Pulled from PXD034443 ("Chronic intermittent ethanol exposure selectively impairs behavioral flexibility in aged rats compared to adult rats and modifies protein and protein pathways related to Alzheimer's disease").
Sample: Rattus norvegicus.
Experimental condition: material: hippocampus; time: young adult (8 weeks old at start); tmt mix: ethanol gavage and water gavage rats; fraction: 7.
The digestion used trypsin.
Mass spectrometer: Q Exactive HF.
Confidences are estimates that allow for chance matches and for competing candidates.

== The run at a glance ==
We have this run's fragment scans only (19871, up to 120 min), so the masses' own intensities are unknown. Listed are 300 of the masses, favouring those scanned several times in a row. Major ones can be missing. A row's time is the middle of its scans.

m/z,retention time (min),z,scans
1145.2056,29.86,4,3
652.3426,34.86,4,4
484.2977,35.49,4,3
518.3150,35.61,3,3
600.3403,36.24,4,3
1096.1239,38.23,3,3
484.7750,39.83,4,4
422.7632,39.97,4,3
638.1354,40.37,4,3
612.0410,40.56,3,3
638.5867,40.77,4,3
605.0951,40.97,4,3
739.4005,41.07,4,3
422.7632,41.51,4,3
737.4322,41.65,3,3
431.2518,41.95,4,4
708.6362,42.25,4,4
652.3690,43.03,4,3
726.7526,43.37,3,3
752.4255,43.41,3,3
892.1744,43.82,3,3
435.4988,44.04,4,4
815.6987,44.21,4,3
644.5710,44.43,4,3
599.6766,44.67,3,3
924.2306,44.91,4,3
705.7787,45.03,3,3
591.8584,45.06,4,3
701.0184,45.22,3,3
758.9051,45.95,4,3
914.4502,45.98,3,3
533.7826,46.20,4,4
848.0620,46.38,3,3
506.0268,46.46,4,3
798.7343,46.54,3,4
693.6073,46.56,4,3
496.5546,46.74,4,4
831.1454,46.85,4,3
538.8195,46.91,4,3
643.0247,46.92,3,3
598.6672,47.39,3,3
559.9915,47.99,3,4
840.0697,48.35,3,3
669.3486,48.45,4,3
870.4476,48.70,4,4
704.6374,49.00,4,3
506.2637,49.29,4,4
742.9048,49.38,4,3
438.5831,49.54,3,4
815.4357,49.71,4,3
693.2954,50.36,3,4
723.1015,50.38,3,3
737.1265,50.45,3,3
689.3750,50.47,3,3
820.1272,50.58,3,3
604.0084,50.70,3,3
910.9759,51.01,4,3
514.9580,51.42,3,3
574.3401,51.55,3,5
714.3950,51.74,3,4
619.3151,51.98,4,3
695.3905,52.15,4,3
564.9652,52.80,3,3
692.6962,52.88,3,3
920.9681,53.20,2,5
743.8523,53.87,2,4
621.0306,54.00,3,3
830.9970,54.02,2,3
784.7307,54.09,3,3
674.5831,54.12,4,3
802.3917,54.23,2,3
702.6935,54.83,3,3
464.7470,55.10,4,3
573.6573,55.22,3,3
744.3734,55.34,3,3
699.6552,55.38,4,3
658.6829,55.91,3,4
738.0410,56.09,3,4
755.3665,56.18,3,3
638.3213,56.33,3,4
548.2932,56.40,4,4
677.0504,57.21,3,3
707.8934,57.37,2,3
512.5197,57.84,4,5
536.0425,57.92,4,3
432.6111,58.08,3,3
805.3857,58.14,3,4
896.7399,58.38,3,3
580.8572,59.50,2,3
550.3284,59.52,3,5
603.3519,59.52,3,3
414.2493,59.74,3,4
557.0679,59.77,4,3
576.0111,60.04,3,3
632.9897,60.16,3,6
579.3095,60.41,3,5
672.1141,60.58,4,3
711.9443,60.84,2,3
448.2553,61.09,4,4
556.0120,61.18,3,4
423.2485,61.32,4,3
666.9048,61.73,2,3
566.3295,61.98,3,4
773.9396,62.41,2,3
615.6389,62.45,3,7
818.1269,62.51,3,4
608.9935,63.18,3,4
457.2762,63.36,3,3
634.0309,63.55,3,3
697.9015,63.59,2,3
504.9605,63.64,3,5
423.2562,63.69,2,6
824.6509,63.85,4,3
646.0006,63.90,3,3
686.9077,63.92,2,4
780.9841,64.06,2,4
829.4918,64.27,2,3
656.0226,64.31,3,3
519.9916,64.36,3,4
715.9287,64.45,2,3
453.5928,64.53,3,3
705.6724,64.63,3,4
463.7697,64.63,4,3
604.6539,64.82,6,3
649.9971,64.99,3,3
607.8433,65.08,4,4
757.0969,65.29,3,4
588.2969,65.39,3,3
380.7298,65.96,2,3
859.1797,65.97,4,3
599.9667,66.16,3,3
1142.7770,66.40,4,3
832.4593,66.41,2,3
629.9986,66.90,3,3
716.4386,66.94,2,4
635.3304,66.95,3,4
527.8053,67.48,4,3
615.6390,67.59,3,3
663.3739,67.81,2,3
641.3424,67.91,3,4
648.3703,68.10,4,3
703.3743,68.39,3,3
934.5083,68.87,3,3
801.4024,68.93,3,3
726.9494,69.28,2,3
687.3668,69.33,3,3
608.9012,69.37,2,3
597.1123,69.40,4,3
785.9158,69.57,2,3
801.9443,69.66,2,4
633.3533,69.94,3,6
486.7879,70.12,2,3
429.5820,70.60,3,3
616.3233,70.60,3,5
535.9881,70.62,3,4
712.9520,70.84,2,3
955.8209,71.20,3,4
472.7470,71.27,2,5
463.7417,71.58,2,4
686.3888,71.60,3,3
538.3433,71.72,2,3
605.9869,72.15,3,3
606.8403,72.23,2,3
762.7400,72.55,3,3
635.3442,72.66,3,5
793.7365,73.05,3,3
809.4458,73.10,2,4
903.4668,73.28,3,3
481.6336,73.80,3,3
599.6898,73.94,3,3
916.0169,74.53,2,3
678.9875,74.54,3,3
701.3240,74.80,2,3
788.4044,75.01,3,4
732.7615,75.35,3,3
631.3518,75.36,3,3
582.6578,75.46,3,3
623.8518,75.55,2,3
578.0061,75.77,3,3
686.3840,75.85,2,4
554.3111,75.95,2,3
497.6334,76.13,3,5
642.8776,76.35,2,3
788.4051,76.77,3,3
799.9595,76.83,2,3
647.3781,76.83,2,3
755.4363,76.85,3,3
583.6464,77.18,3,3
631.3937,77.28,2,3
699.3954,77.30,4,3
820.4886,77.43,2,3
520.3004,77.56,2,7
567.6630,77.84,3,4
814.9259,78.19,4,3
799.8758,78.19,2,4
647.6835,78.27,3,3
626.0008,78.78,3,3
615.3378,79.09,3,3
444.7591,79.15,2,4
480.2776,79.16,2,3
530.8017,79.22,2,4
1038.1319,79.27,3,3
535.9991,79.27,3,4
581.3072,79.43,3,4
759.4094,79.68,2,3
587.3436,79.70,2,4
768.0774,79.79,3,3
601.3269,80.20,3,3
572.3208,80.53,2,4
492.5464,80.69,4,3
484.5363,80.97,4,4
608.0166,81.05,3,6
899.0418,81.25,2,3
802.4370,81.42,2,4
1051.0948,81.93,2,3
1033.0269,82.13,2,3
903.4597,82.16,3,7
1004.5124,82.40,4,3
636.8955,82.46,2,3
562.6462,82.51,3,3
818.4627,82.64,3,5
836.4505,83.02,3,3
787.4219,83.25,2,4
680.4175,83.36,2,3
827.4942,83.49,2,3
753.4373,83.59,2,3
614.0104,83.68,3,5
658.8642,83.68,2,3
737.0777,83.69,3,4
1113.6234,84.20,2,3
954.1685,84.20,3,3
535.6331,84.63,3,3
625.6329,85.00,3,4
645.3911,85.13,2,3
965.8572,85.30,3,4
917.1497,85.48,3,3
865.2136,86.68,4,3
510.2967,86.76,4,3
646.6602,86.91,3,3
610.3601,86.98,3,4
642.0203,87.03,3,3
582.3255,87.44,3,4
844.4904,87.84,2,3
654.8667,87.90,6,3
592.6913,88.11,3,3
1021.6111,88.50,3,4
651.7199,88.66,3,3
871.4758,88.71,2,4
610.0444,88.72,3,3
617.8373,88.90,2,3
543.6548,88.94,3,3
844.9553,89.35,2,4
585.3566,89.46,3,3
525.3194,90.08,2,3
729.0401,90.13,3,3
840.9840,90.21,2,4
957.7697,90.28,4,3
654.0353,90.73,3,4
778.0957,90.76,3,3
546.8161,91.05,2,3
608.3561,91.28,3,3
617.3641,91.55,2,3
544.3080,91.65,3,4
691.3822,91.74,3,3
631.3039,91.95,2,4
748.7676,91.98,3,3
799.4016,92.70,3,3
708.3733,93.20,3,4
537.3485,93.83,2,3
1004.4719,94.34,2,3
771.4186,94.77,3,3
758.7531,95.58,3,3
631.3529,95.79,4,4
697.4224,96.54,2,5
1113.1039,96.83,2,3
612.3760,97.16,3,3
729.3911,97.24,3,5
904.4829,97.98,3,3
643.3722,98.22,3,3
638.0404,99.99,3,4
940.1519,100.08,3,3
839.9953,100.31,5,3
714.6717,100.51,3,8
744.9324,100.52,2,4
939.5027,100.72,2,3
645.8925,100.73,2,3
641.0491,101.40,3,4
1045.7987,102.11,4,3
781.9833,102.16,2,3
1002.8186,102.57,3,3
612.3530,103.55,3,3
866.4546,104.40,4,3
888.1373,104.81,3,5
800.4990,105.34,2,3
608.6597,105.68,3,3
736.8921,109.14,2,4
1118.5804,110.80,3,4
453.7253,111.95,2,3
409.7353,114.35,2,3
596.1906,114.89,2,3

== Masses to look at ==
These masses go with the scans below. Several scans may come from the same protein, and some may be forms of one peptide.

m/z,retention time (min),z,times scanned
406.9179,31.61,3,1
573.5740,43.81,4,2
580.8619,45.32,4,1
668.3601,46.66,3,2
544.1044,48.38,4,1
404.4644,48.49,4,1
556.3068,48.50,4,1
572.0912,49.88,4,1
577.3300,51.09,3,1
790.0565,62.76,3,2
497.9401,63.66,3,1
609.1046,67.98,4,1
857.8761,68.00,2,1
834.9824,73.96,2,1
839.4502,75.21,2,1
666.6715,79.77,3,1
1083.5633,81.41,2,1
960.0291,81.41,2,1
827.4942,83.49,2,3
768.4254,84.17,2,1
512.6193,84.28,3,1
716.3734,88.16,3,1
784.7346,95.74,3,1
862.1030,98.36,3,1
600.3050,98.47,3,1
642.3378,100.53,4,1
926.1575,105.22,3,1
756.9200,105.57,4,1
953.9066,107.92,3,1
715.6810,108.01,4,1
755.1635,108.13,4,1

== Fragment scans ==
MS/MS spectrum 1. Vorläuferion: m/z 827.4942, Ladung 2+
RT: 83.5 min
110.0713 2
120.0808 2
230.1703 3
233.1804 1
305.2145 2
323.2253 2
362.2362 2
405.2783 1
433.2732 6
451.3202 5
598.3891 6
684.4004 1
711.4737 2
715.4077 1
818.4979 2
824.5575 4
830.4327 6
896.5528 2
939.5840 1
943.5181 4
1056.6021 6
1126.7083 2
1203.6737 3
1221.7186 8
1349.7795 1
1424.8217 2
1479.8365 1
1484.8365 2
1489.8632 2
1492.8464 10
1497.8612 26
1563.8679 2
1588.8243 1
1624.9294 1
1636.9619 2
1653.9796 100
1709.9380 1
Candidate peptides: {"[TMTpro]-GAPNADLIFK[TMTpro]": "99%"}
Source protein: UPF2, regulator of nonsense mediated mRNA decay (Upf2, A0ABK0L3P4)
Explained peaks:
1653.9796: parent
1221.7186: y8
830.4327: b6
1056.6021: b8
433.2732: b2
598.3891: y2
451.3202: y1
824.5575: y4
943.5181: b7
1203.6737: b9
711.4737: y3
120.0808: imm(F)
305.2145: intact tag
362.2362: b1
818.4979: parent-H2O(2+)
939.5840: y5
405.2783: a2
715.4077: b5

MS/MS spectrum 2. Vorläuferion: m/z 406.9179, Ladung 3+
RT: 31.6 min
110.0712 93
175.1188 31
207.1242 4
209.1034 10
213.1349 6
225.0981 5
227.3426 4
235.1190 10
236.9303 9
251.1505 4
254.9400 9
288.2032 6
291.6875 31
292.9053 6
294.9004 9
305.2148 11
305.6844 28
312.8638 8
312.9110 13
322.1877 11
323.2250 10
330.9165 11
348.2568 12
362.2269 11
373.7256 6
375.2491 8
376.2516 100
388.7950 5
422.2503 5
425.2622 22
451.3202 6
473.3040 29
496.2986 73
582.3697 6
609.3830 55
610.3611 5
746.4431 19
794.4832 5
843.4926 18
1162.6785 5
Candidate peptides: {"[TMTpro]-APHLAHLR": "99%"}
Source protein: Acetyl-CoA acetyltransferase, cytosolic (Acat2, Q5XI22)
Explained peaks:
376.2516: b1
110.0712: imm(H)
496.2986: y4
609.3830: y5
175.1188: y1
473.3040: b2
305.6844: b3(2+)
425.2622: y3
746.4431: y6
843.4926: y7
348.2568: a1
322.1877: internal HLA
362.2269: b4(2+)
305.2148: intact tag
209.1034: internal AH
235.1190: internal PH
582.3697: a3
288.2032: y2
213.1349: y3(2+)
373.7256: y6(2+)
422.2503: y7(2+)
610.3611: b3
794.4832: b5
251.1505: internal HL
207.1242: internal PH-CO

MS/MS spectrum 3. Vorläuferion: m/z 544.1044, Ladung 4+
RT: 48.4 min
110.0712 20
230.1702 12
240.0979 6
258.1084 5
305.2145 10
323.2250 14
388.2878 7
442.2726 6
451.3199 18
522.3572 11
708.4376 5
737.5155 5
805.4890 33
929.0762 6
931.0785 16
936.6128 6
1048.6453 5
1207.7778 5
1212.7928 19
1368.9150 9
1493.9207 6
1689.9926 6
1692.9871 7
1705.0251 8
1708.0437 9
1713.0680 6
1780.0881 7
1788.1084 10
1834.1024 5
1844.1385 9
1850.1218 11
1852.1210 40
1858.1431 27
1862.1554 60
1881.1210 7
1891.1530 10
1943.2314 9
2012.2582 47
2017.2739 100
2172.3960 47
Candidate peptides: {"[TMTpro]-K[TMTpro]AQK[TMTpro]PWAK[TMTpro]": "90%"}
Source protein: Protein kinase C and casein kinase substrate in neurons protein 1 (Pacsin1, Q9Z0W5) (or a close relative)
Explained peaks:
805.4890: y4
451.3199: y1
522.3572: y2
305.2145: intact tag
1368.9150: b4
936.6128: b3
737.5155: b1
708.4376: y3

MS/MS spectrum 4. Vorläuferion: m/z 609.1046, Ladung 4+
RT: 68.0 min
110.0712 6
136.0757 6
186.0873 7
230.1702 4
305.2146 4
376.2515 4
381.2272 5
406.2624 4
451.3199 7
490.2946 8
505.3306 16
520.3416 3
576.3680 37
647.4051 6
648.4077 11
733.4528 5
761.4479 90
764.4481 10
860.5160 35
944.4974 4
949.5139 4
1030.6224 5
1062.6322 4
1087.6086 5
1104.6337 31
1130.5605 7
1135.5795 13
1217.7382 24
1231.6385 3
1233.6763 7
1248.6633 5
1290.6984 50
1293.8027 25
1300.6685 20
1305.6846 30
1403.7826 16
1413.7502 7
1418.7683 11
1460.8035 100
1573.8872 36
Candidate peptides: {"[TMTpro]-TVAANVIGIGEPSRPSEK[TMTpro]": "99%"}
Source protein: Contactin-4 (Cntn4, Q62845)
Explained peaks:
1460.8035: y11
761.4479: b5
1290.6984: y9
576.3680: b3
1573.8872: y12
860.5160: b6
1104.6337: y7
505.3306: b2
1403.7826: y10
764.4481: y4
451.3199: y1
1233.6763: y8
186.0873: internal AN
647.4051: b4
733.4528: a5
1030.6224: b8
1087.6086: y7-NH3
406.2624: b1
305.2146: intact tag

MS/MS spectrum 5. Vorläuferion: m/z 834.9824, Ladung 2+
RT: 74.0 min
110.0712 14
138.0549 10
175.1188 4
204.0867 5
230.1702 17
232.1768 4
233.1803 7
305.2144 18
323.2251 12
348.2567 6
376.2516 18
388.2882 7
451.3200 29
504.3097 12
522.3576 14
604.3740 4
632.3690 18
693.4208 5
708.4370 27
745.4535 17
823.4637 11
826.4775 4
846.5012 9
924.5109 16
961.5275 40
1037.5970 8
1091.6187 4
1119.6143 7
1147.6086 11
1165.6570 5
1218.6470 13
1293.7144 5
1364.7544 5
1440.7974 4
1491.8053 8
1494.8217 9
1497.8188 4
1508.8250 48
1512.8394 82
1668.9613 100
Candidate peptides: {"[TMTpro]-AQQLTDWAK[TMTpro]": "99%"}
Source protein: Protein kinase C and casein kinase substrate in neurons protein 1 (Pacsin1, Q9Z0W5)
Explained peaks:
1668.9613: parent
961.5275: b6
451.3200: y1
708.4370: y3
632.3690: b3
376.2516: b1
305.2144: intact tag
745.4535: b4
924.5109: y5
522.3576: y2
1218.6470: b8
504.3097: b2
1147.6086: b7
823.4637: y4
846.5012: b5
1037.5970: y6
1119.6143: a7
348.2567: a1
1165.6570: y7
1293.7144: y8
604.3740: a3

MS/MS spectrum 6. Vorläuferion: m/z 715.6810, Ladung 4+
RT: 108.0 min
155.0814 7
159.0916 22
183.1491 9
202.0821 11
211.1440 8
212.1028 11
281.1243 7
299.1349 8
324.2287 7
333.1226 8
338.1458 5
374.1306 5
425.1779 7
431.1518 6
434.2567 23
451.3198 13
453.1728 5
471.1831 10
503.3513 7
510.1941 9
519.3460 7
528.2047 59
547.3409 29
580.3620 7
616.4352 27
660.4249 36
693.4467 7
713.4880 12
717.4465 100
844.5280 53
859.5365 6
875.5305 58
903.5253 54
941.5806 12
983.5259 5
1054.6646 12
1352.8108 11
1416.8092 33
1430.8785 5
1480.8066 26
Candidate peptides: {"[TMTpro]-VVLPMPILVLPPIVM[Oxidation]SM[Oxidation]LEK[TMTpro]": "99%"}
Source protein: Sideroflexin-5 (Sfxn5, Q8CFD0)
Explained peaks:
903.5253: y13(2+)
844.5280: b5
1416.8092: y10-CH4SO
616.4352: b3
1480.8066: y10
451.3198: y1
713.4880: b4
941.5806: b6
1054.6646: b7
324.2287: internal PIL
580.3620: y2
693.4467: y3
503.3513: b2

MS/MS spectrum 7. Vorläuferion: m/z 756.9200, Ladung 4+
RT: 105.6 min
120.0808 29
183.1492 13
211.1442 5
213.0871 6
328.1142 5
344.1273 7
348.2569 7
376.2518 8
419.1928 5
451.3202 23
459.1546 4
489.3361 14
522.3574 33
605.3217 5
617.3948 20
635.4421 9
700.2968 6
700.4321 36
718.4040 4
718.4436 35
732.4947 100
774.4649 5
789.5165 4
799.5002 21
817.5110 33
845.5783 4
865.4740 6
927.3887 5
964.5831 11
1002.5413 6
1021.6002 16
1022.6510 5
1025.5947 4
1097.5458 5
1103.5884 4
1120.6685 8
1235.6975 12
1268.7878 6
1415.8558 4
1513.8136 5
Candidate peptides: {"[TMTpro]-AIQTVFGVDPDMIQDGSTIPIAK[TMTpro]": "99%"}
Source protein: Carnosine dipeptidase 1 (Cndp1, A0ABK0LBE7)
Explained peaks:
732.4947: y4
700.4321: b4-H2O
718.4436: b4
522.3574: y2
817.5110: b5
120.0808: imm(F)
451.3202: y1
799.5002: b5-H2O
617.3948: b3
1021.6002: b7
489.3361: b2
183.1492: internal IP-CO
1235.6975: b9
964.5831: b6
635.4421: y3
376.2518: b1
1120.6685: b8
344.1273: internal PDM
348.2569: a1
213.0871: internal DP
700.2968: internal PDMIQD
1002.5413: y16(2+)
419.1928: internal FGVD
211.1442: internal IP
328.1142: internal DPD
845.5783: y5
789.5165: a5
459.1546: internal DPDM

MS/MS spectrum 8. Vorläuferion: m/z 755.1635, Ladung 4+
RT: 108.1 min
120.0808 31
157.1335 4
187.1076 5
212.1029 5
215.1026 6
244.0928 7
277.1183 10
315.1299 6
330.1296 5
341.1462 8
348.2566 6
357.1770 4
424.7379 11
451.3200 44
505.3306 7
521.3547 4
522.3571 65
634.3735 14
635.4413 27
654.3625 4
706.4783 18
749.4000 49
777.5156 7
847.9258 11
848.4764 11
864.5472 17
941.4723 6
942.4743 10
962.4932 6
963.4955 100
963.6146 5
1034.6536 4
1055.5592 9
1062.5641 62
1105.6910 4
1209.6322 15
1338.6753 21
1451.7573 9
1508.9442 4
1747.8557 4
Candidate peptides: {"[TMTpro]-SLEDVDVFEINEAFAAVSAAIAK[TMTpro]": "99%"}
Source protein: Acetyl-CoA acetyltransferase, cytosolic (Acat2, Q5XI22)
Explained peaks:
963.4955: b6
522.3571: y2
1062.5641: b7
749.4000: b4
451.3200: y1
120.0808: imm(F)
635.4413: y3
1338.6753: b9
706.4783: y4
864.5472: y6
1209.6322: b8
634.3735: b3
848.4764: b5
277.1183: internal FE
1451.7573: b10
505.3306: b2
244.0928: internal NE
777.5156: y5
215.1026: internal DV
315.1299: internal NEA
963.6146: y7
330.1296: internal DVD
187.1076: internal VS
1034.6536: y8
1105.6910: y9
357.1770: internal EIN

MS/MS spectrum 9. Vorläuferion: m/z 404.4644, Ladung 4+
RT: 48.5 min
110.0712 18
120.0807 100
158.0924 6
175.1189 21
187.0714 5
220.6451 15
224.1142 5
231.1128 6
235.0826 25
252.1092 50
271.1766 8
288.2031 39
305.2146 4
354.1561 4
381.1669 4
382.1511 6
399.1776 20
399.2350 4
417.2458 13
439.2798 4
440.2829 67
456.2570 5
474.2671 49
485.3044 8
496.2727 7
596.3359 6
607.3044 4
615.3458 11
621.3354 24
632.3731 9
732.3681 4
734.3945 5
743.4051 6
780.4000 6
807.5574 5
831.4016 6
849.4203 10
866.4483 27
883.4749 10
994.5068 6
Candidate peptides: {"[TMTpro]-NHFYQFGEIR": "99%"}
Source protein: Pre-mRNA-splicing factor RBM22 (Rbm22, Q4V7D7)
Explained peaks:
120.0807: imm(F)
474.2671: y4
288.2031: y2
866.4483: b4
621.3354: y5
175.1189: y1
110.0712: imm(H)
417.2458: y3
849.4203: b4-NH3
271.1766: y2-NH3
158.0924: y1-NH3
994.5068: b5
456.2570: y4-H2O
187.0714: internal GE
305.2146: intact tag
399.2350: y3-H2O
732.3681: y6-NH3

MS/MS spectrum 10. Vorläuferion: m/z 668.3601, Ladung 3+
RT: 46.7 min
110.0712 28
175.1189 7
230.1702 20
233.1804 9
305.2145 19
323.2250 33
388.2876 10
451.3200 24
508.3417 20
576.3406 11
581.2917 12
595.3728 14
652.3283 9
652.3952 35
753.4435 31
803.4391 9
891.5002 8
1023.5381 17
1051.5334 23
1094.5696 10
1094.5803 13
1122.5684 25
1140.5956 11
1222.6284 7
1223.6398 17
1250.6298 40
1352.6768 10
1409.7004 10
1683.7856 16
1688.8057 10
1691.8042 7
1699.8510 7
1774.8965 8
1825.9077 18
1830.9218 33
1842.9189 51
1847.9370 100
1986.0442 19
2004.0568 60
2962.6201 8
Candidate peptides: {"[TMTpro]-RDLMAC[Carbamidomethyl]AQTGSGK[TMTpro]": "99%"}
Source protein: RNA helicase (Ddx3y, A0A8I6A7A4)
Explained peaks:
1250.6298: b8
652.3952: y4
753.4435: y5
1122.5684: b7
451.3200: y1
1051.5334: b6
508.3417: y2
305.2145: intact tag
1023.5381: a6
595.3728: y3
1094.5803: a7
576.3406: b2
803.4391: b4-NH3
891.5002: b5
1222.6284: a8

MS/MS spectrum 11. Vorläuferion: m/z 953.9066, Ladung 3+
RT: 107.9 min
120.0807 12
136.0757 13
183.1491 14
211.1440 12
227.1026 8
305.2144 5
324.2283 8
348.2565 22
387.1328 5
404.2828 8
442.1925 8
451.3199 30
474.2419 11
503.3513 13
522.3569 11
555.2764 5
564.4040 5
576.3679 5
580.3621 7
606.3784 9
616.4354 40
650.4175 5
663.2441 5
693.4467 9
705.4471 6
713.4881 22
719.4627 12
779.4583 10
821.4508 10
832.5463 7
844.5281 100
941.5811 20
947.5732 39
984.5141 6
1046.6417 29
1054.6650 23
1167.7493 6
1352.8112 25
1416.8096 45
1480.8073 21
Same neutral mass as scan 6, at another charge and at about the same time. Shared peaks include that scan's b4, b5, b6, b7, y1, y2, y3 and y10.
Candidate peptides: {"[TMTpro]-VVLPMPILVLPPIVM[Oxidation]SM[Oxidation]LEK[TMTpro]": "99%"}
Source protein: Sideroflexin-5 (Sfxn5, Q8CFD0)
Explained peaks:
844.5281: b5
1416.8096: y10-CH4SO
616.4354: b3
451.3199: y1
1054.6650: b7
713.4881: b4
1480.8073: y10
941.5811: b6
183.1491: internal LP-CO
503.3513: b2
211.1440: internal LP
693.4467: y3
324.2283: internal PIL
404.2828: b1
580.3621: y2
1167.7493: b8
305.2144: intact tag

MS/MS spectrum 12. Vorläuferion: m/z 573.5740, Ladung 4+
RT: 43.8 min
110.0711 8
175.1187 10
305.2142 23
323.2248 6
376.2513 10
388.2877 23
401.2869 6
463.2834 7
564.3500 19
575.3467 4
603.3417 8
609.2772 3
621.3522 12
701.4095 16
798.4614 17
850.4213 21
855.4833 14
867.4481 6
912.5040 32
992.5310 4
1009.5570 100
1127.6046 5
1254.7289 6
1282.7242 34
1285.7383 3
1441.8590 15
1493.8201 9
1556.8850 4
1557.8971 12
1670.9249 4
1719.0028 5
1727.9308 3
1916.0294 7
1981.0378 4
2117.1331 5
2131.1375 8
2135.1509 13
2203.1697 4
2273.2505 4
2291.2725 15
Candidate peptides: {"[TMTpro]-ASGTNDK[TMTpro]PGGPHYILR": "99%"}
Source protein: Multifunctional fusion protein (Aldh4a1, B4F768)
Explained peaks:
1009.5570: y9
1282.7242: b7
912.5040: y8
305.2142: intact tag
850.4213: b6
564.3500: y4
798.4614: y6
701.4095: y5
1441.8590: y10
2291.2725: parent
855.4833: y7
621.3522: b4
175.1187: y1
376.2513: b1
1493.8201: b10
603.3417: b4-H2O
110.0711: imm(H)
463.2834: b2
1916.0294: y15
1254.7289: a7
401.2869: y3
992.5310: y9-NH3
1670.9249: y12
1556.8850: y11
609.2772: internal PGGPHY
1727.9308: b12

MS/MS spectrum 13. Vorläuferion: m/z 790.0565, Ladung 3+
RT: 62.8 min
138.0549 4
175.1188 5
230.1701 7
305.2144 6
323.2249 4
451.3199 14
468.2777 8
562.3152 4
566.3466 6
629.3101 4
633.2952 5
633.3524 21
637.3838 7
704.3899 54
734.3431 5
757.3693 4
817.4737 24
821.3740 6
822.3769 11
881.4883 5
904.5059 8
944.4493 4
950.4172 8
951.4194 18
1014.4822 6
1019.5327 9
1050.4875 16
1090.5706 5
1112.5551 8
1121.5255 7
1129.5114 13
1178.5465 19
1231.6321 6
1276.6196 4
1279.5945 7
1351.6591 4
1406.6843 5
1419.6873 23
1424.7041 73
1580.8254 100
Candidate peptides: {"[TMTpro]-AEGAALSN[Deamidated]ATGAVESTSQAGDR": "95%"}
Source protein: Protein kinase C and casein kinase substrate in neurons protein 1 (Pacsin1, Q9Z0W5)
Explained peaks:
704.3899: b5
817.4737: b6
633.3524: b4
1019.5327: b8
950.4172: y9
904.5059: b7
821.3740: y8
305.2144: intact tag
1090.5706: b9
734.3431: y7
175.1188: y1
633.2952: y6
562.3152: b3

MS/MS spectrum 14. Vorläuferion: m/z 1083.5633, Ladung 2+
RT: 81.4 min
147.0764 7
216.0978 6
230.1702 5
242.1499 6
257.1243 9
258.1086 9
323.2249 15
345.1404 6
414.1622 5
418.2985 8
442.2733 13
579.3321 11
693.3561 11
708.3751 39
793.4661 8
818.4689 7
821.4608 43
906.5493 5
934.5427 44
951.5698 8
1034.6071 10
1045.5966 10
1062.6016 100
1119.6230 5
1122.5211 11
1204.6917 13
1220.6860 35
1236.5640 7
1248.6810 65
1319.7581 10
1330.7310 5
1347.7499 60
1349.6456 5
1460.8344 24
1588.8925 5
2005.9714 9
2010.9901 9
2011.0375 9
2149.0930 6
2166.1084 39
Candidate peptides: {"[TMTpro]-HHEILQWVLQTDSQQ": "99%"}
Source protein: Leucine-rich repeat-containing protein 59 (Lrrc59, Q5RJR8)
Explained peaks:
1062.6016: b6
1248.6810: b7
1347.7499: b8
934.5427: b5
821.4608: b4
708.3751: b3
1220.6860: a7
1460.8344: b9
442.2733: b1
579.3321: b2
1034.6071: a6
1319.7581: a8
257.1243: y2-H2O
258.1086: y2-NH3
793.4661: a4
147.0764: y1
242.1499: internal LQ
345.1404: y3-NH3
216.0978: internal SQ
1330.7310: b8-NH3
906.5493: a5
1588.8925: b10

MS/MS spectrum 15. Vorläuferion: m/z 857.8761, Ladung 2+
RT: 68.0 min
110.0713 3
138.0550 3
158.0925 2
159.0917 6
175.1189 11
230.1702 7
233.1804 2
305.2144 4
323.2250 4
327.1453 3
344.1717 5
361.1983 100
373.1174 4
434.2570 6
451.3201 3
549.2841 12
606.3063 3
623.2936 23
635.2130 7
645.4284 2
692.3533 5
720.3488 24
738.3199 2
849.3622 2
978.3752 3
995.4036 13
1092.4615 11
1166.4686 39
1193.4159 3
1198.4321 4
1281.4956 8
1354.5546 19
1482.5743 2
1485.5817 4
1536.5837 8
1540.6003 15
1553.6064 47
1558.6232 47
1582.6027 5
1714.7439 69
Candidate peptides: {"[TMTpro]-EDGNPC[Carbamidomethyl]DFDWR": "99%"}
Source protein: Thioredoxin-related transmembrane protein 2 (Tmx2, Q5XIK2)
Explained peaks:
361.1983: y2
1714.7439: parent
1166.4686: y9
720.3488: b4
623.2936: y4
1354.5546: b9
995.4036: y7
549.2841: b2
175.1189: y1
1092.4615: b7
1281.4956: y10
635.2130: internal PC[Carbamidomethyl]DFD
434.2570: b1
159.0917: imm(W)
344.1717: y2-NH3
692.3533: a4
305.2144: intact tag
373.1174: internal PC[Carbamidomethyl]D
978.3752: y7-NH3
606.3063: b3
158.0925: y1-NH3
849.3622: parent-NH3(2+)
738.3199: y5

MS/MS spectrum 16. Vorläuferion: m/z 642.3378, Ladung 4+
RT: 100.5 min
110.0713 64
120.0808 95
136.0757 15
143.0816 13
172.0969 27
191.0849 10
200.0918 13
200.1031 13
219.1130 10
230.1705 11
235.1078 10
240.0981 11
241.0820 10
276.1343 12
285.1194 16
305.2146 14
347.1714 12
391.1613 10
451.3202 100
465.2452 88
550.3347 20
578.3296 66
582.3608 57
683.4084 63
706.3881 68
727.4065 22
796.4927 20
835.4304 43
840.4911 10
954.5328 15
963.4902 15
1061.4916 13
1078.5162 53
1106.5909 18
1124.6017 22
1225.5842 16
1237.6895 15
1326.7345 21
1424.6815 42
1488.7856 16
Candidate peptides: {"[TMTpro]-C[Carbamidomethyl]IQEQDFQAFAQLTMK[TMTpro]": "99%"}
Source protein: Diphosphomevalonate decarboxylase (Mvd, Q62967)
Explained peaks:
451.3202: y1
120.0808: imm(F)
465.2452: b1
706.3881: b3
578.3296: b2
683.4084: y3
582.3608: y2
1078.5162: b6
835.4304: b4
1424.6815: b9
796.4927: y4
550.3347: a2
1225.5842: b7
963.4902: b5
305.2146: intact tag
200.1031: internal QA
1061.4916: b6-NH3
276.1343: internal FQ
347.1714: internal FQA
219.1130: internal AF
391.1613: internal QDF

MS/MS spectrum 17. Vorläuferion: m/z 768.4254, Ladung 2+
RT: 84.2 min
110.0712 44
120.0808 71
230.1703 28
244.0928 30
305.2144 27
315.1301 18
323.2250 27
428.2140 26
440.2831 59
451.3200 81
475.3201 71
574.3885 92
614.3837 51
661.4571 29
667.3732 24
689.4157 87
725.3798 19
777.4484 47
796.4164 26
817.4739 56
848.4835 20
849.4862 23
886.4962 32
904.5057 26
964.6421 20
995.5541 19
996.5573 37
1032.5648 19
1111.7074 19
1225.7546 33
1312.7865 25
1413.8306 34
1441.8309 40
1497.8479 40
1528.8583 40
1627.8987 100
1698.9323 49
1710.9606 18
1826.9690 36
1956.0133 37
Candidate peptides: {"LADQIFAYYK[TMTpro]": "99%"}
Source protein: Cytoplasmic FMR1-interacting protein (Cyfip2, D3ZX82)
Explained peaks:
451.3200: y1
120.0808: imm(F)
614.3837: y2
777.4484: y3
305.2144: intact tag
428.2140: b4
848.4835: y4
995.5541: y5

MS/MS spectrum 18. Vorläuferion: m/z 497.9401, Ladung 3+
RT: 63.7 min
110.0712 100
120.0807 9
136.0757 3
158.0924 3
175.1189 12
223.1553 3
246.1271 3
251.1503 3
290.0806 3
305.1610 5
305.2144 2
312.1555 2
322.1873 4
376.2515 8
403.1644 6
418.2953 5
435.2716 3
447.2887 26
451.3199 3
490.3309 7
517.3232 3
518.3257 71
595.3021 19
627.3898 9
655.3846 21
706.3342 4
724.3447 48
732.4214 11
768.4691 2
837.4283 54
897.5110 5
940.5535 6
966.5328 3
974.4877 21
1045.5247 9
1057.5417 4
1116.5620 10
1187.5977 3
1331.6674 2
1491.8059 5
Candidate peptides: {"[TMTpro]-AAAHLEC[Carbamidomethyl]IFR": "99%"}
Source protein: Melanoma-associated antigen E1 (Magee1, A1A5P9)
Explained peaks:
110.0712: imm(H)
518.3257: b3
837.4283: y6
724.3447: y5
447.2887: b2
655.3846: b4
974.4877: y7
595.3021: y4
175.1189: y1
1116.5620: y9
120.0807: imm(F)
627.3898: a4
1045.5247: y8
376.2515: b1
490.3309: a3
403.1644: internal LEC[Carbamidomethyl]
1491.8059: parent
305.1610: y2-NH3
897.5110: b6
706.3342: y5-H2O
322.1873: y2
1057.5417: b7
435.2716: y3
290.0806: internal EC[Carbamidomethyl]
158.0924: y1-NH3
251.1503: internal HL
223.1553: internal HL-CO
768.4691: b5
305.2144: intact tag

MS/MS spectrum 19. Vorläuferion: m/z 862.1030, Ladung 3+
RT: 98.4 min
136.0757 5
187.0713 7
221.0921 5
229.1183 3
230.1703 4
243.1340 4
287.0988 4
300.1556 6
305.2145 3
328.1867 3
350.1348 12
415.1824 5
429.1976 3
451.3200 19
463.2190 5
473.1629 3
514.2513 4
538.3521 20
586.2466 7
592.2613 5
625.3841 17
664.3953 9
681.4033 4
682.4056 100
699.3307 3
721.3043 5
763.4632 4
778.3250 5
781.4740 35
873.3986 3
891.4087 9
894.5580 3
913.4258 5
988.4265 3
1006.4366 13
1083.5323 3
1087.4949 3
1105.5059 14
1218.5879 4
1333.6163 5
Candidate peptides: {"YGELEEGIDVLDADGNLVGSSK[TMTpro]": "99%"}
Source protein: Sideroflexin-5 (Sfxn5, Q8CFD0)
Explained peaks:
682.4056: y4
781.4740: y5
538.3521: y2
451.3200: y1
625.3841: y3
1105.5059: b10
1006.4366: b9
350.1348: b3
891.4087: b8
664.3953: y4-H2O
187.0713: internal GE
300.1556: internal GEL
592.2613: b5
415.1824: internal EGID
136.0757: imm(Y)
221.0921: b2
1333.6163: b12
721.3043: b6
778.3250: b7
463.2190: b4
763.4632: y5-H2O
287.0988: internal DGN
1218.5879: b11
243.1340: internal EL
894.5580: y6
1087.4949: b10-H2O
305.2145: intact tag
429.1976: internal GELE
988.4265: b9-H2O
229.1183: internal ID
328.1867: internal IDV
873.3986: b8-H2O

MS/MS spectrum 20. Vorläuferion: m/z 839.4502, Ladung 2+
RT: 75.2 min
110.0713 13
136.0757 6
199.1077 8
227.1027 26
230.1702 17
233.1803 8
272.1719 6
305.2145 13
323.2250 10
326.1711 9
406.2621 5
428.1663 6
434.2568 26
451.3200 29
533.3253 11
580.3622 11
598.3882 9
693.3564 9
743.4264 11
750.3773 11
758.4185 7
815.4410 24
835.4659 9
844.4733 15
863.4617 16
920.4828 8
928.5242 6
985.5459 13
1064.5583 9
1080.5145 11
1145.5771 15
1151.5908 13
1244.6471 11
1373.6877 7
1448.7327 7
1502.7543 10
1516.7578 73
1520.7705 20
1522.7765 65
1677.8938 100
Candidate peptides: {"[TMTpro]-EVC[Carbamidomethyl]GLGC[Carbamidomethyl]FK[TMTpro]": "99%"}
Source protein: Uncharacterized protein KIAA0930 homolog (Q4G008)
Explained peaks:
1677.8938: parent
451.3200: y1
434.2568: b1
815.4410: y4
863.4617: b5
1145.5771: y7
985.5459: y6
305.2145: intact tag
750.3773: b4
533.3253: b2
1244.6471: y8
1080.5145: b7
693.3564: b3
835.4659: a5
598.3882: y2
920.4828: b6
758.4185: y3
928.5242: y5
406.2621: a1

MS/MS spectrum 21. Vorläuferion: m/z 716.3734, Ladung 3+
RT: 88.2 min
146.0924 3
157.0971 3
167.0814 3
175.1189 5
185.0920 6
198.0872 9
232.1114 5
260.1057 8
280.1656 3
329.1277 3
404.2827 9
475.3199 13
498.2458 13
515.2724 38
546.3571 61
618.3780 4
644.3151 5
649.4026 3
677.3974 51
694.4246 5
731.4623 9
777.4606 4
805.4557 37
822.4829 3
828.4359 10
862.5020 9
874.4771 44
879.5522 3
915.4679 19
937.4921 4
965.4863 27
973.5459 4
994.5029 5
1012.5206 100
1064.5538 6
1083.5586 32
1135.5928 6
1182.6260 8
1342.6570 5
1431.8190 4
Candidate peptides: {"[TMTpro]-VAAMQC[Carbamidomethyl]VAPSIAEPGWR": "99%"}
Source protein: Trafficking protein particle complex subunit 9 (Trappc9, E9PU02)
Explained peaks:
1012.5206: y9
546.3571: b3
677.3974: b4
515.2724: y4
805.4557: b5
1083.5586: y10
965.4863: b6
915.4679: y8
475.3199: b2
498.2458: y4-NH3
828.4359: y7
404.2827: b1
260.1057: internal MQ
1182.6260: y11
1135.5928: b8
1064.5538: b7
185.0920: internal PS
644.3151: y5
994.5029: y9-H2O
175.1189: y1
1342.6570: y12
232.1114: internal MQ-CO
937.4921: a6
777.4606: a5
157.0971: internal PS-CO
167.0814: internal PS-H2O
649.4026: a4

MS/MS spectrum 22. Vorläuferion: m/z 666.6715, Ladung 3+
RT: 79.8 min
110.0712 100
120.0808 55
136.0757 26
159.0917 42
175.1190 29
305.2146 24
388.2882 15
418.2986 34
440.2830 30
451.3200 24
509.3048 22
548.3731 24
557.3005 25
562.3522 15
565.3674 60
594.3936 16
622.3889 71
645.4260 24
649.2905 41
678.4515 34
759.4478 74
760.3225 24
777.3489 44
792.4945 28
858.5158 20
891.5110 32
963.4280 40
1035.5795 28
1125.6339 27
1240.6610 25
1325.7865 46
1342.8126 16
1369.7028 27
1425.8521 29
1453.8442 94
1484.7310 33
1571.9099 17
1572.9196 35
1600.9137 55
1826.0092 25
Candidate peptides: {"[TMTpro]-IFINNEWQNSESGR": "99%"}
Source protein: Retinal dehydrogenase 2 (Aldh1a2, Q63639)
Explained peaks:
565.3674: b2
120.0808: imm(F)
777.3489: y7
159.0917: imm(W)
649.2905: y6
963.4280: y8
418.2986: b1
678.4515: b3
175.1190: y1
792.4945: b4
1035.5795: b6
305.2146: intact tag
760.3225: y7-NH3

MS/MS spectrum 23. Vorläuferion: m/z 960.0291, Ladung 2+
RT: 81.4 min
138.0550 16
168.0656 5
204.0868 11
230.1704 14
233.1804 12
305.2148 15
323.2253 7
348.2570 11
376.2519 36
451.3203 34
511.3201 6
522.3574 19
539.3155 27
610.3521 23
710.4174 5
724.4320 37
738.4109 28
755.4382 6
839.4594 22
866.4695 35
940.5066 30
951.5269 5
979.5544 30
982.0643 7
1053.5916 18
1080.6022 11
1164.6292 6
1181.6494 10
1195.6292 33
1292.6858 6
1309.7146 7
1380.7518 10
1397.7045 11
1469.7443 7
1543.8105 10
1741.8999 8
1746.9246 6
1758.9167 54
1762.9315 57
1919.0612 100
Compared with scan 5, the neutral mass is about 250.09 Da heavier. Recurring here: scan 5's b1, y1 and y2. Moved by the same mass: scan 5's b7 to 1397.7045 (b9 here), y8 to 1543.8105 (y10 here).
Candidate peptides: {"[TMTpro]-AYAQQLTDW[Oxidation]AK[TMTpro]": "90%"}
Source protein: Protein kinase C and casein kinase substrate in neurons protein 1 (Pacsin1, Q9Z0W5)
Explained peaks:
1919.0612: parent
724.4320: y3
376.2519: b1
866.4695: b5
451.3203: y1
1195.6292: b8
979.5544: b6
940.5066: y5
738.4109: b4
539.3155: b2
610.3521: b3
839.4594: y4
522.3574: y2
1053.5916: y6
305.2148: intact tag
1397.7045: b9
1080.6022: b7
348.2570: a1
1543.8105: y10
1181.6494: y7
1380.7518: y9
1309.7146: y8
1292.6858: y8-NH3
1164.6292: y7-NH3
511.3201: a2
710.4174: a4

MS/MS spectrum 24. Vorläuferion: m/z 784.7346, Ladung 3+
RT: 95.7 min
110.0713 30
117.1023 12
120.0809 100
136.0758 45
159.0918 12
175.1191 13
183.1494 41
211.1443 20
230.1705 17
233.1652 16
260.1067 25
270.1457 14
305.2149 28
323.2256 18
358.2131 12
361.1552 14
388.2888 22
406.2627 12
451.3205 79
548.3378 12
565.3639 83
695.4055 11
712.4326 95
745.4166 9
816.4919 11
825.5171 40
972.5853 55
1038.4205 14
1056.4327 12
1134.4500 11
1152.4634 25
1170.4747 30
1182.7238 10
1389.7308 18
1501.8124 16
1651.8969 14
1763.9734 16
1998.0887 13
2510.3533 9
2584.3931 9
Candidate peptides: {"VC[Carbamidomethyl]TYSAGTDTNPIFLFNK[TMTpro]": "99%"}
Source protein: RB1-inducible coiled-coil protein 1 (Rb1cc1, D3ZHK4)
Explained peaks:
120.0809: imm(F)
712.4326: y3
565.3639: y2
451.3205: y1
972.5853: y5
136.0758: imm(Y)
183.1494: internal PI-CO
825.5171: y4
1170.4747: b11
305.2149: intact tag
260.1067: b2
1152.4634: b11-H2O
211.1443: internal PI
361.1552: b3
1038.4205: b10-H2O
548.3378: y2-NH3
1056.4327: b10
358.2131: internal PIF
695.4055: y3-NH3
1182.7238: y7

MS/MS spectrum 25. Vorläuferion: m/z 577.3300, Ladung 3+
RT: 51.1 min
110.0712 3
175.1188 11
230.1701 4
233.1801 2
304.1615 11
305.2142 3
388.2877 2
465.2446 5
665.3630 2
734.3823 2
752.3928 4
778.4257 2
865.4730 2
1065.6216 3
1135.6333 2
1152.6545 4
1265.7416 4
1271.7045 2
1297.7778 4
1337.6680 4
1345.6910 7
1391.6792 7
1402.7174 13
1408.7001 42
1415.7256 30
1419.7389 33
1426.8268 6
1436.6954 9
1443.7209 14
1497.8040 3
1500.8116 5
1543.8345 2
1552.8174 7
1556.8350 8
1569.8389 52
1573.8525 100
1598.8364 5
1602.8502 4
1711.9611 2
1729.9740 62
Candidate peptides: {"[TMTpro]-C[Carbamidomethyl]LSSLK[TMTpro]EER": "90%"}
Source protein: 6-phosphogluconate dehydrogenase, decarboxylating (Pgd, P85968)
Explained peaks:
1729.9740: parent
304.1615: y2
175.1188: y1
1426.8268: b7
465.2446: b1
1152.6545: y7
1297.7778: b6
752.3928: b4
1265.7416: y8
305.2142: intact tag
1065.6216: y6
665.3630: b3
1135.6333: y7-NH3
734.3823: b4-H2O
865.4730: b5

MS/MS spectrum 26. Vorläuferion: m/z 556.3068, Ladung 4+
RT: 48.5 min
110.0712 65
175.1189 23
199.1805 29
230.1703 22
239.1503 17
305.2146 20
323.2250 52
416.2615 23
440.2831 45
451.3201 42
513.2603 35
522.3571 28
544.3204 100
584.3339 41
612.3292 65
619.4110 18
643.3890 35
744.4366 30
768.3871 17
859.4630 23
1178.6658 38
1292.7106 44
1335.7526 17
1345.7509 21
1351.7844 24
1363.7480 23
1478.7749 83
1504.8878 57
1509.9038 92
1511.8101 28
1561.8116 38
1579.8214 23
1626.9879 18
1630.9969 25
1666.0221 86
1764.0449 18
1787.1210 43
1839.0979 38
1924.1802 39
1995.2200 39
Candidate peptides: {"[TMTpro]-VRPC[Carbamidomethyl]VVYGGADTVQQIR": "99%"}
Source protein: RNA helicase (Ddx3y, A0A8I6A7A4)
Explained peaks:
544.3204: y4
1478.7749: b11
1292.7106: b9
1561.8116: b12-H2O
1178.6658: b7
643.3890: y5
513.2603: internal RPC[Carbamidomethyl]V
744.4366: y6
1579.8214: b12
175.1189: y1
859.4630: y7
416.2615: y3
1363.7480: b10
305.2146: intact tag
1335.7526: a10

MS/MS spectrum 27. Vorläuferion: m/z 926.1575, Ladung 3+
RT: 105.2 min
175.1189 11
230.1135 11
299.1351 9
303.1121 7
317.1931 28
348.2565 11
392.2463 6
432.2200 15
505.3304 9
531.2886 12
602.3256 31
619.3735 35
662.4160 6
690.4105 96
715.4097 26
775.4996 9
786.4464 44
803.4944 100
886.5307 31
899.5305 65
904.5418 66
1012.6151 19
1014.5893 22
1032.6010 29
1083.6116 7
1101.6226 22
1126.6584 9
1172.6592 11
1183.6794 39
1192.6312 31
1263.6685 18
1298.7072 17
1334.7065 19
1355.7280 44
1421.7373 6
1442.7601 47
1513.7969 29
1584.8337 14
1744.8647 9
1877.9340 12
Candidate peptides: {"[TMTpro]-SLNALTQC[Carbamidomethyl]AASGDGNILALAVDAAR": "99%"}
Source protein: Methylmalonyl-CoA mutase, mitochondrial (Mmut, D3ZKG1)
Explained peaks:
803.4944: b5
690.4105: b4
904.5418: b6
899.5305: y9
1442.7601: y15
786.4464: y8
1355.7280: y14
1183.6794: y12
619.3735: b3
886.5307: b6-H2O
602.3256: y6
1192.6312: b8
1513.7969: y16
1032.6010: b7
317.1931: y3
715.4097: y7
1014.5893: b7-H2O
1334.7065: b10
1012.6151: y10
1263.6685: b9
1298.7072: y13
432.2200: y4
1584.8337: y17
531.2886: y5
1877.9340: b16
175.1189: y1
230.1135: internal TQ
1126.6584: y11
505.3304: b2
1744.8647: y18
775.4996: a5
303.1121: internal C[Carbamidomethyl]AA
392.2463: b1
662.4160: a4
1421.7373: b11

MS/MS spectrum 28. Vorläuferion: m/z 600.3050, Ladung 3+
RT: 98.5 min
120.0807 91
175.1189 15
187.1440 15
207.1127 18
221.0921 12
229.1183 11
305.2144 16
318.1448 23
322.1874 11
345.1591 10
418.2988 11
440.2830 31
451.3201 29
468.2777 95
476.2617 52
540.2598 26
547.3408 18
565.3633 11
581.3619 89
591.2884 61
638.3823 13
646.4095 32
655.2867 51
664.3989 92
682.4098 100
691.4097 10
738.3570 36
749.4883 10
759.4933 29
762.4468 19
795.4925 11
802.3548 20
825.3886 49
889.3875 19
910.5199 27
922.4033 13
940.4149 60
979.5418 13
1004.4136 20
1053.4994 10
Candidate peptides: {"[TMTpro]-YLTLDSFDAM[Oxidation]FR": "99%"}
Source protein: a variant or close relative of Cytoplasmic FMR1-interacting protein (Cyfip2, D3ZX82)
Explained peaks:
682.4098: b3
468.2777: b1
664.3989: b3-H2O
120.0807: imm(F)
581.3619: b2
591.2884: y5-CH4SO
940.4149: y8-CH4SO
476.2617: y4-CH4SO
655.2867: y5
825.3886: y7-CH4SO
738.3570: y6-CH4SO
440.2830: a1
910.5199: b5
540.2598: y4
802.3548: y6
1004.4136: y8
889.3875: y7
305.2144: intact tag
175.1189: y1
979.5418: b6-H2O
795.4925: b4
229.1183: internal LD
322.1874: y2
1053.4994: y9-CH4SO

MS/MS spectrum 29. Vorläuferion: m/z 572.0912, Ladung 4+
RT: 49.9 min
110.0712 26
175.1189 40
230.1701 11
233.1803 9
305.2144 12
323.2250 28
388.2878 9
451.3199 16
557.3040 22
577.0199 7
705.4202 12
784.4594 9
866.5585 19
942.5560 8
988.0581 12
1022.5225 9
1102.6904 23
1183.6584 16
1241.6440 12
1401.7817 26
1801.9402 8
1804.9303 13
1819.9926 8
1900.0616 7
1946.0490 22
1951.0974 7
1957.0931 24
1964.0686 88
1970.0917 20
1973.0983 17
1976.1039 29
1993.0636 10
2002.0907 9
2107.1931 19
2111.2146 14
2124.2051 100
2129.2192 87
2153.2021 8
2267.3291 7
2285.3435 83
Candidate peptides: {"[TMTpro]-K[TMTpro]EW[Oxidation]DLK[TMTpro]PVADR": "40%"}
Source protein: Multifunctional fusion protein (Aldh4a1, B4F768), if the peptide is right
Explained peaks:
2285.3435: parent
175.1189: y1
1401.7817: y9-H2O
1102.6904: y7
557.3040: y5
866.5585: b2
1183.6584: b4
2111.2146: b10
305.2144: intact tag
577.0199: b6(3+)

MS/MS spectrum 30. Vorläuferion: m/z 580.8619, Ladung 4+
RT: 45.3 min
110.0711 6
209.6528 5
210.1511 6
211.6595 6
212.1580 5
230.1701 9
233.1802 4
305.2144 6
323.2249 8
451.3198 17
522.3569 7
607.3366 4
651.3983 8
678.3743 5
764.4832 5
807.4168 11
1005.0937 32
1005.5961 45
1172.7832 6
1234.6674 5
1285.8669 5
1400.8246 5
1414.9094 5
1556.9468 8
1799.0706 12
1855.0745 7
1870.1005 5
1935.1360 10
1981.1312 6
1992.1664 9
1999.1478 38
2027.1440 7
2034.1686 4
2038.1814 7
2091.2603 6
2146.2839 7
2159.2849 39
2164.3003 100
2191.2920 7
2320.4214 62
Candidate peptides: {"[TMTpro]-K[TMTpro]K[TMTpro]EEELEAK[TMTpro]": "90%"}
Source protein: Actin-associated protein FAM107A (Fam107a, M0R3K6)
Explained peaks:
2320.4214: parent
451.3198: y1
1799.0706: b7
651.3983: y3
1556.9468: b5
522.3569: y2
305.2144: intact tag
1870.1005: b8
764.4832: y4

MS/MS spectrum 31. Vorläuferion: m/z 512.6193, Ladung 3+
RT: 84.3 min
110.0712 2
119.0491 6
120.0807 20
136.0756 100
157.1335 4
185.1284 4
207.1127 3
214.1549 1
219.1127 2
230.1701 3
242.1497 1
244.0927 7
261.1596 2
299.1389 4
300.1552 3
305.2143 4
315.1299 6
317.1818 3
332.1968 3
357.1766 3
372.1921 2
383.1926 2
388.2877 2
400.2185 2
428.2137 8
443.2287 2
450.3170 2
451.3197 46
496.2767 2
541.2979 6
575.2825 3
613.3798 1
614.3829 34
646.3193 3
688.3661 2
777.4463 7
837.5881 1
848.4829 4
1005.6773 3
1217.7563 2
The same neutral mass as scan 17, in a different charge state and at about the same time. Recurring here: that scan's b4, y1, y2, y3 and y4.
Candidate peptides: {"LADQIFAYYK[TMTpro]": "99%"}
Source protein: Cytoplasmic FMR1-interacting protein (Cyfip2, D3ZX82)
Explained peaks:
136.0756: imm(Y)
451.3197: y1
614.3829: y2
120.0807: imm(F)
428.2137: b4
777.4463: y3
244.0927: internal DQ
541.2979: b5
315.1299: internal ADQ
185.1284: b2
305.2143: intact tag
848.4829: y4
157.1335: a2
357.1766: internal DQI
332.1968: internal IFA
300.1552: b3
261.1596: internal IF
400.2185: a4
688.3661: b6
219.1127: internal FA
214.1549: internal QI-CO
242.1497: internal QI

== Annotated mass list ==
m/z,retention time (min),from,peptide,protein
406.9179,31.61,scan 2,[TMTpro]-APHLAHLR,Acat2
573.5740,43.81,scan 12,[TMTpro]-ASGTNDK[TMTpro]PGGPHYILR,Aldh4a1
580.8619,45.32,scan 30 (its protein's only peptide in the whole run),[TMTpro]-K[TMTpro]K[TMTpro]EEELEAK[TMTpro],Fam107a (rests on one peptide)
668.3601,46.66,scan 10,[TMTpro]-RDLMAC[Carbamidomethyl]AQTGSGK[TMTpro],Ddx3y
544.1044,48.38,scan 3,[TMTpro]-K[TMTpro]AQK[TMTpro]PWAK[TMTpro],Pacsin1 (or a close relative)
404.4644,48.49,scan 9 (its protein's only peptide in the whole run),[TMTpro]-NHFYQFGEIR,Rbm22 (rests on one peptide)
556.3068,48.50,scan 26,[TMTpro]-VRPC[Carbamidomethyl]VVYGGADTVQQIR,Ddx3y
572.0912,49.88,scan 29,[TMTpro]-K[TMTpro]EW[Oxidation]DLK[TMTpro]PVADR (only a guess),"Aldh4a1, if the peptide is right"
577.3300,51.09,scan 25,[TMTpro]-C[Carbamidomethyl]LSSLK[TMTpro]EER,Pgd
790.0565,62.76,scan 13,[TMTpro]-AEGAALSN[Deamidated]ATGAVESTSQAGDR,Pacsin1
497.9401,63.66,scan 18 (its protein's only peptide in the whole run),[TMTpro]-AAAHLEC[Carbamidomethyl]IFR,Magee1 (rests on one peptide)
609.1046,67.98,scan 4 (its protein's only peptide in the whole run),[TMTpro]-TVAANVIGIGEPSRPSEK[TMTpro],Cntn4 (rests on one peptide)
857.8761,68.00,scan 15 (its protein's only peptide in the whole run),[TMTpro]-EDGNPC[Carbamidomethyl]DFDWR,Tmx2 (rests on one peptide)
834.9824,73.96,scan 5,[TMTpro]-AQQLTDWAK[TMTpro],Pacsin1
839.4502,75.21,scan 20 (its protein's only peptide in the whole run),[TMTpro]-EVC[Carbamidomethyl]GLGC[Carbamidomethyl]FK[TMTpro],Uncharacterized protein KIAA0930 homolog (Q4G008) (rests on one peptide)
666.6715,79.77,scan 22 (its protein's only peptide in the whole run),[TMTpro]-IFINNEWQNSESGR,Aldh1a2 (rests on one peptide)
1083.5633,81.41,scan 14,[TMTpro]-HHEILQWVLQTDSQQ,Lrrc59
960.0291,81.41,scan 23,[TMTpro]-AYAQQLTDW[Oxidation]AK[TMTpro],Pacsin1
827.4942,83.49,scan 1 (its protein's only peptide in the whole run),[TMTpro]-GAPNADLIFK[TMTpro],Upf2 (rests on one peptide)
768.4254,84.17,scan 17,LADQIFAYYK[TMTpro],Cyfip2
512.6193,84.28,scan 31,LADQIFAYYK[TMTpro],Cyfip2
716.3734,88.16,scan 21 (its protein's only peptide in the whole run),[TMTpro]-VAAMQC[Carbamidomethyl]VAPSIAEPGWR,Trappc9 (rests on one peptide)
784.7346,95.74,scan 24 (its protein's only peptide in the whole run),VC[Carbamidomethyl]TYSAGTDTNPIFLFNK[TMTpro],Rb1cc1 (rests on one peptide)
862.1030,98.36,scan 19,YGELEEGIDVLDADGNLVGSSK[TMTpro],Sfxn5
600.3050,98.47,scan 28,[TMTpro]-YLTLDSFDAM[Oxidation]FR,a variant or close relative of Cyfip2
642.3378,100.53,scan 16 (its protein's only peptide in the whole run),[TMTpro]-C[Carbamidomethyl]IQEQDFQAFAQLTMK[TMTpro],Mvd (rests on one peptide)
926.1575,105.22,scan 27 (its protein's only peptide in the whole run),[TMTpro]-SLNALTQC[Carbamidomethyl]AASGDGNILALAVDAAR,Mmut (rests on one peptide)
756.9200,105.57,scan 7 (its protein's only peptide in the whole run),[TMTpro]-AIQTVFGVDPDMIQDGSTIPIAK[TMTpro],Cndp1 (rests on one peptide)
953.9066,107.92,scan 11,[TMTpro]-VVLPMPILVLPPIVM[Oxidation]SM[Oxidation]LEK[TMTpro],Sfxn5
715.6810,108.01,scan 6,[TMTpro]-VVLPMPILVLPPIVM[Oxidation]SM[Oxidation]LEK[TMTpro],Sfxn5
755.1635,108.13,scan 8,[TMTpro]-SLEDVDVFEINEAFAAVSAAIAK[TMTpro],Acat2

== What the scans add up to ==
- Scans 2 and 8: 2 peptides of Acetyl-CoA acetyltransferase, cytosolic (Acat2, Q5XI22). These scans cover residues 125-132 and 311-333 of its 397 residues.
- Scans 3, 5, 13 and 23: 4 peptides of Protein kinase C and casein kinase substrate in neurons protein 1 (Pacsin1, Q9Z0W5). These scans cover residues 52-62, 138-145 and 320-341 of its 441 residues. 1 of the peptides could also come from a close relative.
- Scans 6, 11 and 19: 2 peptides of Sideroflexin-5 (Sfxn5, Q8CFD0). These scans cover residues 223-244 and 259-278 of its 342 residues.
- Scans 10 and 26: 2 peptides of RNA helicase (Ddx3y, A0A8I6A7A4). These scans cover residues 211-223 and 288-304 of its 674 residues.
- Scans 17, 28 and 31: 2 peptides of Cytoplasmic FMR1-interacting protein (Cyfip2, D3ZX82) or of its close relatives.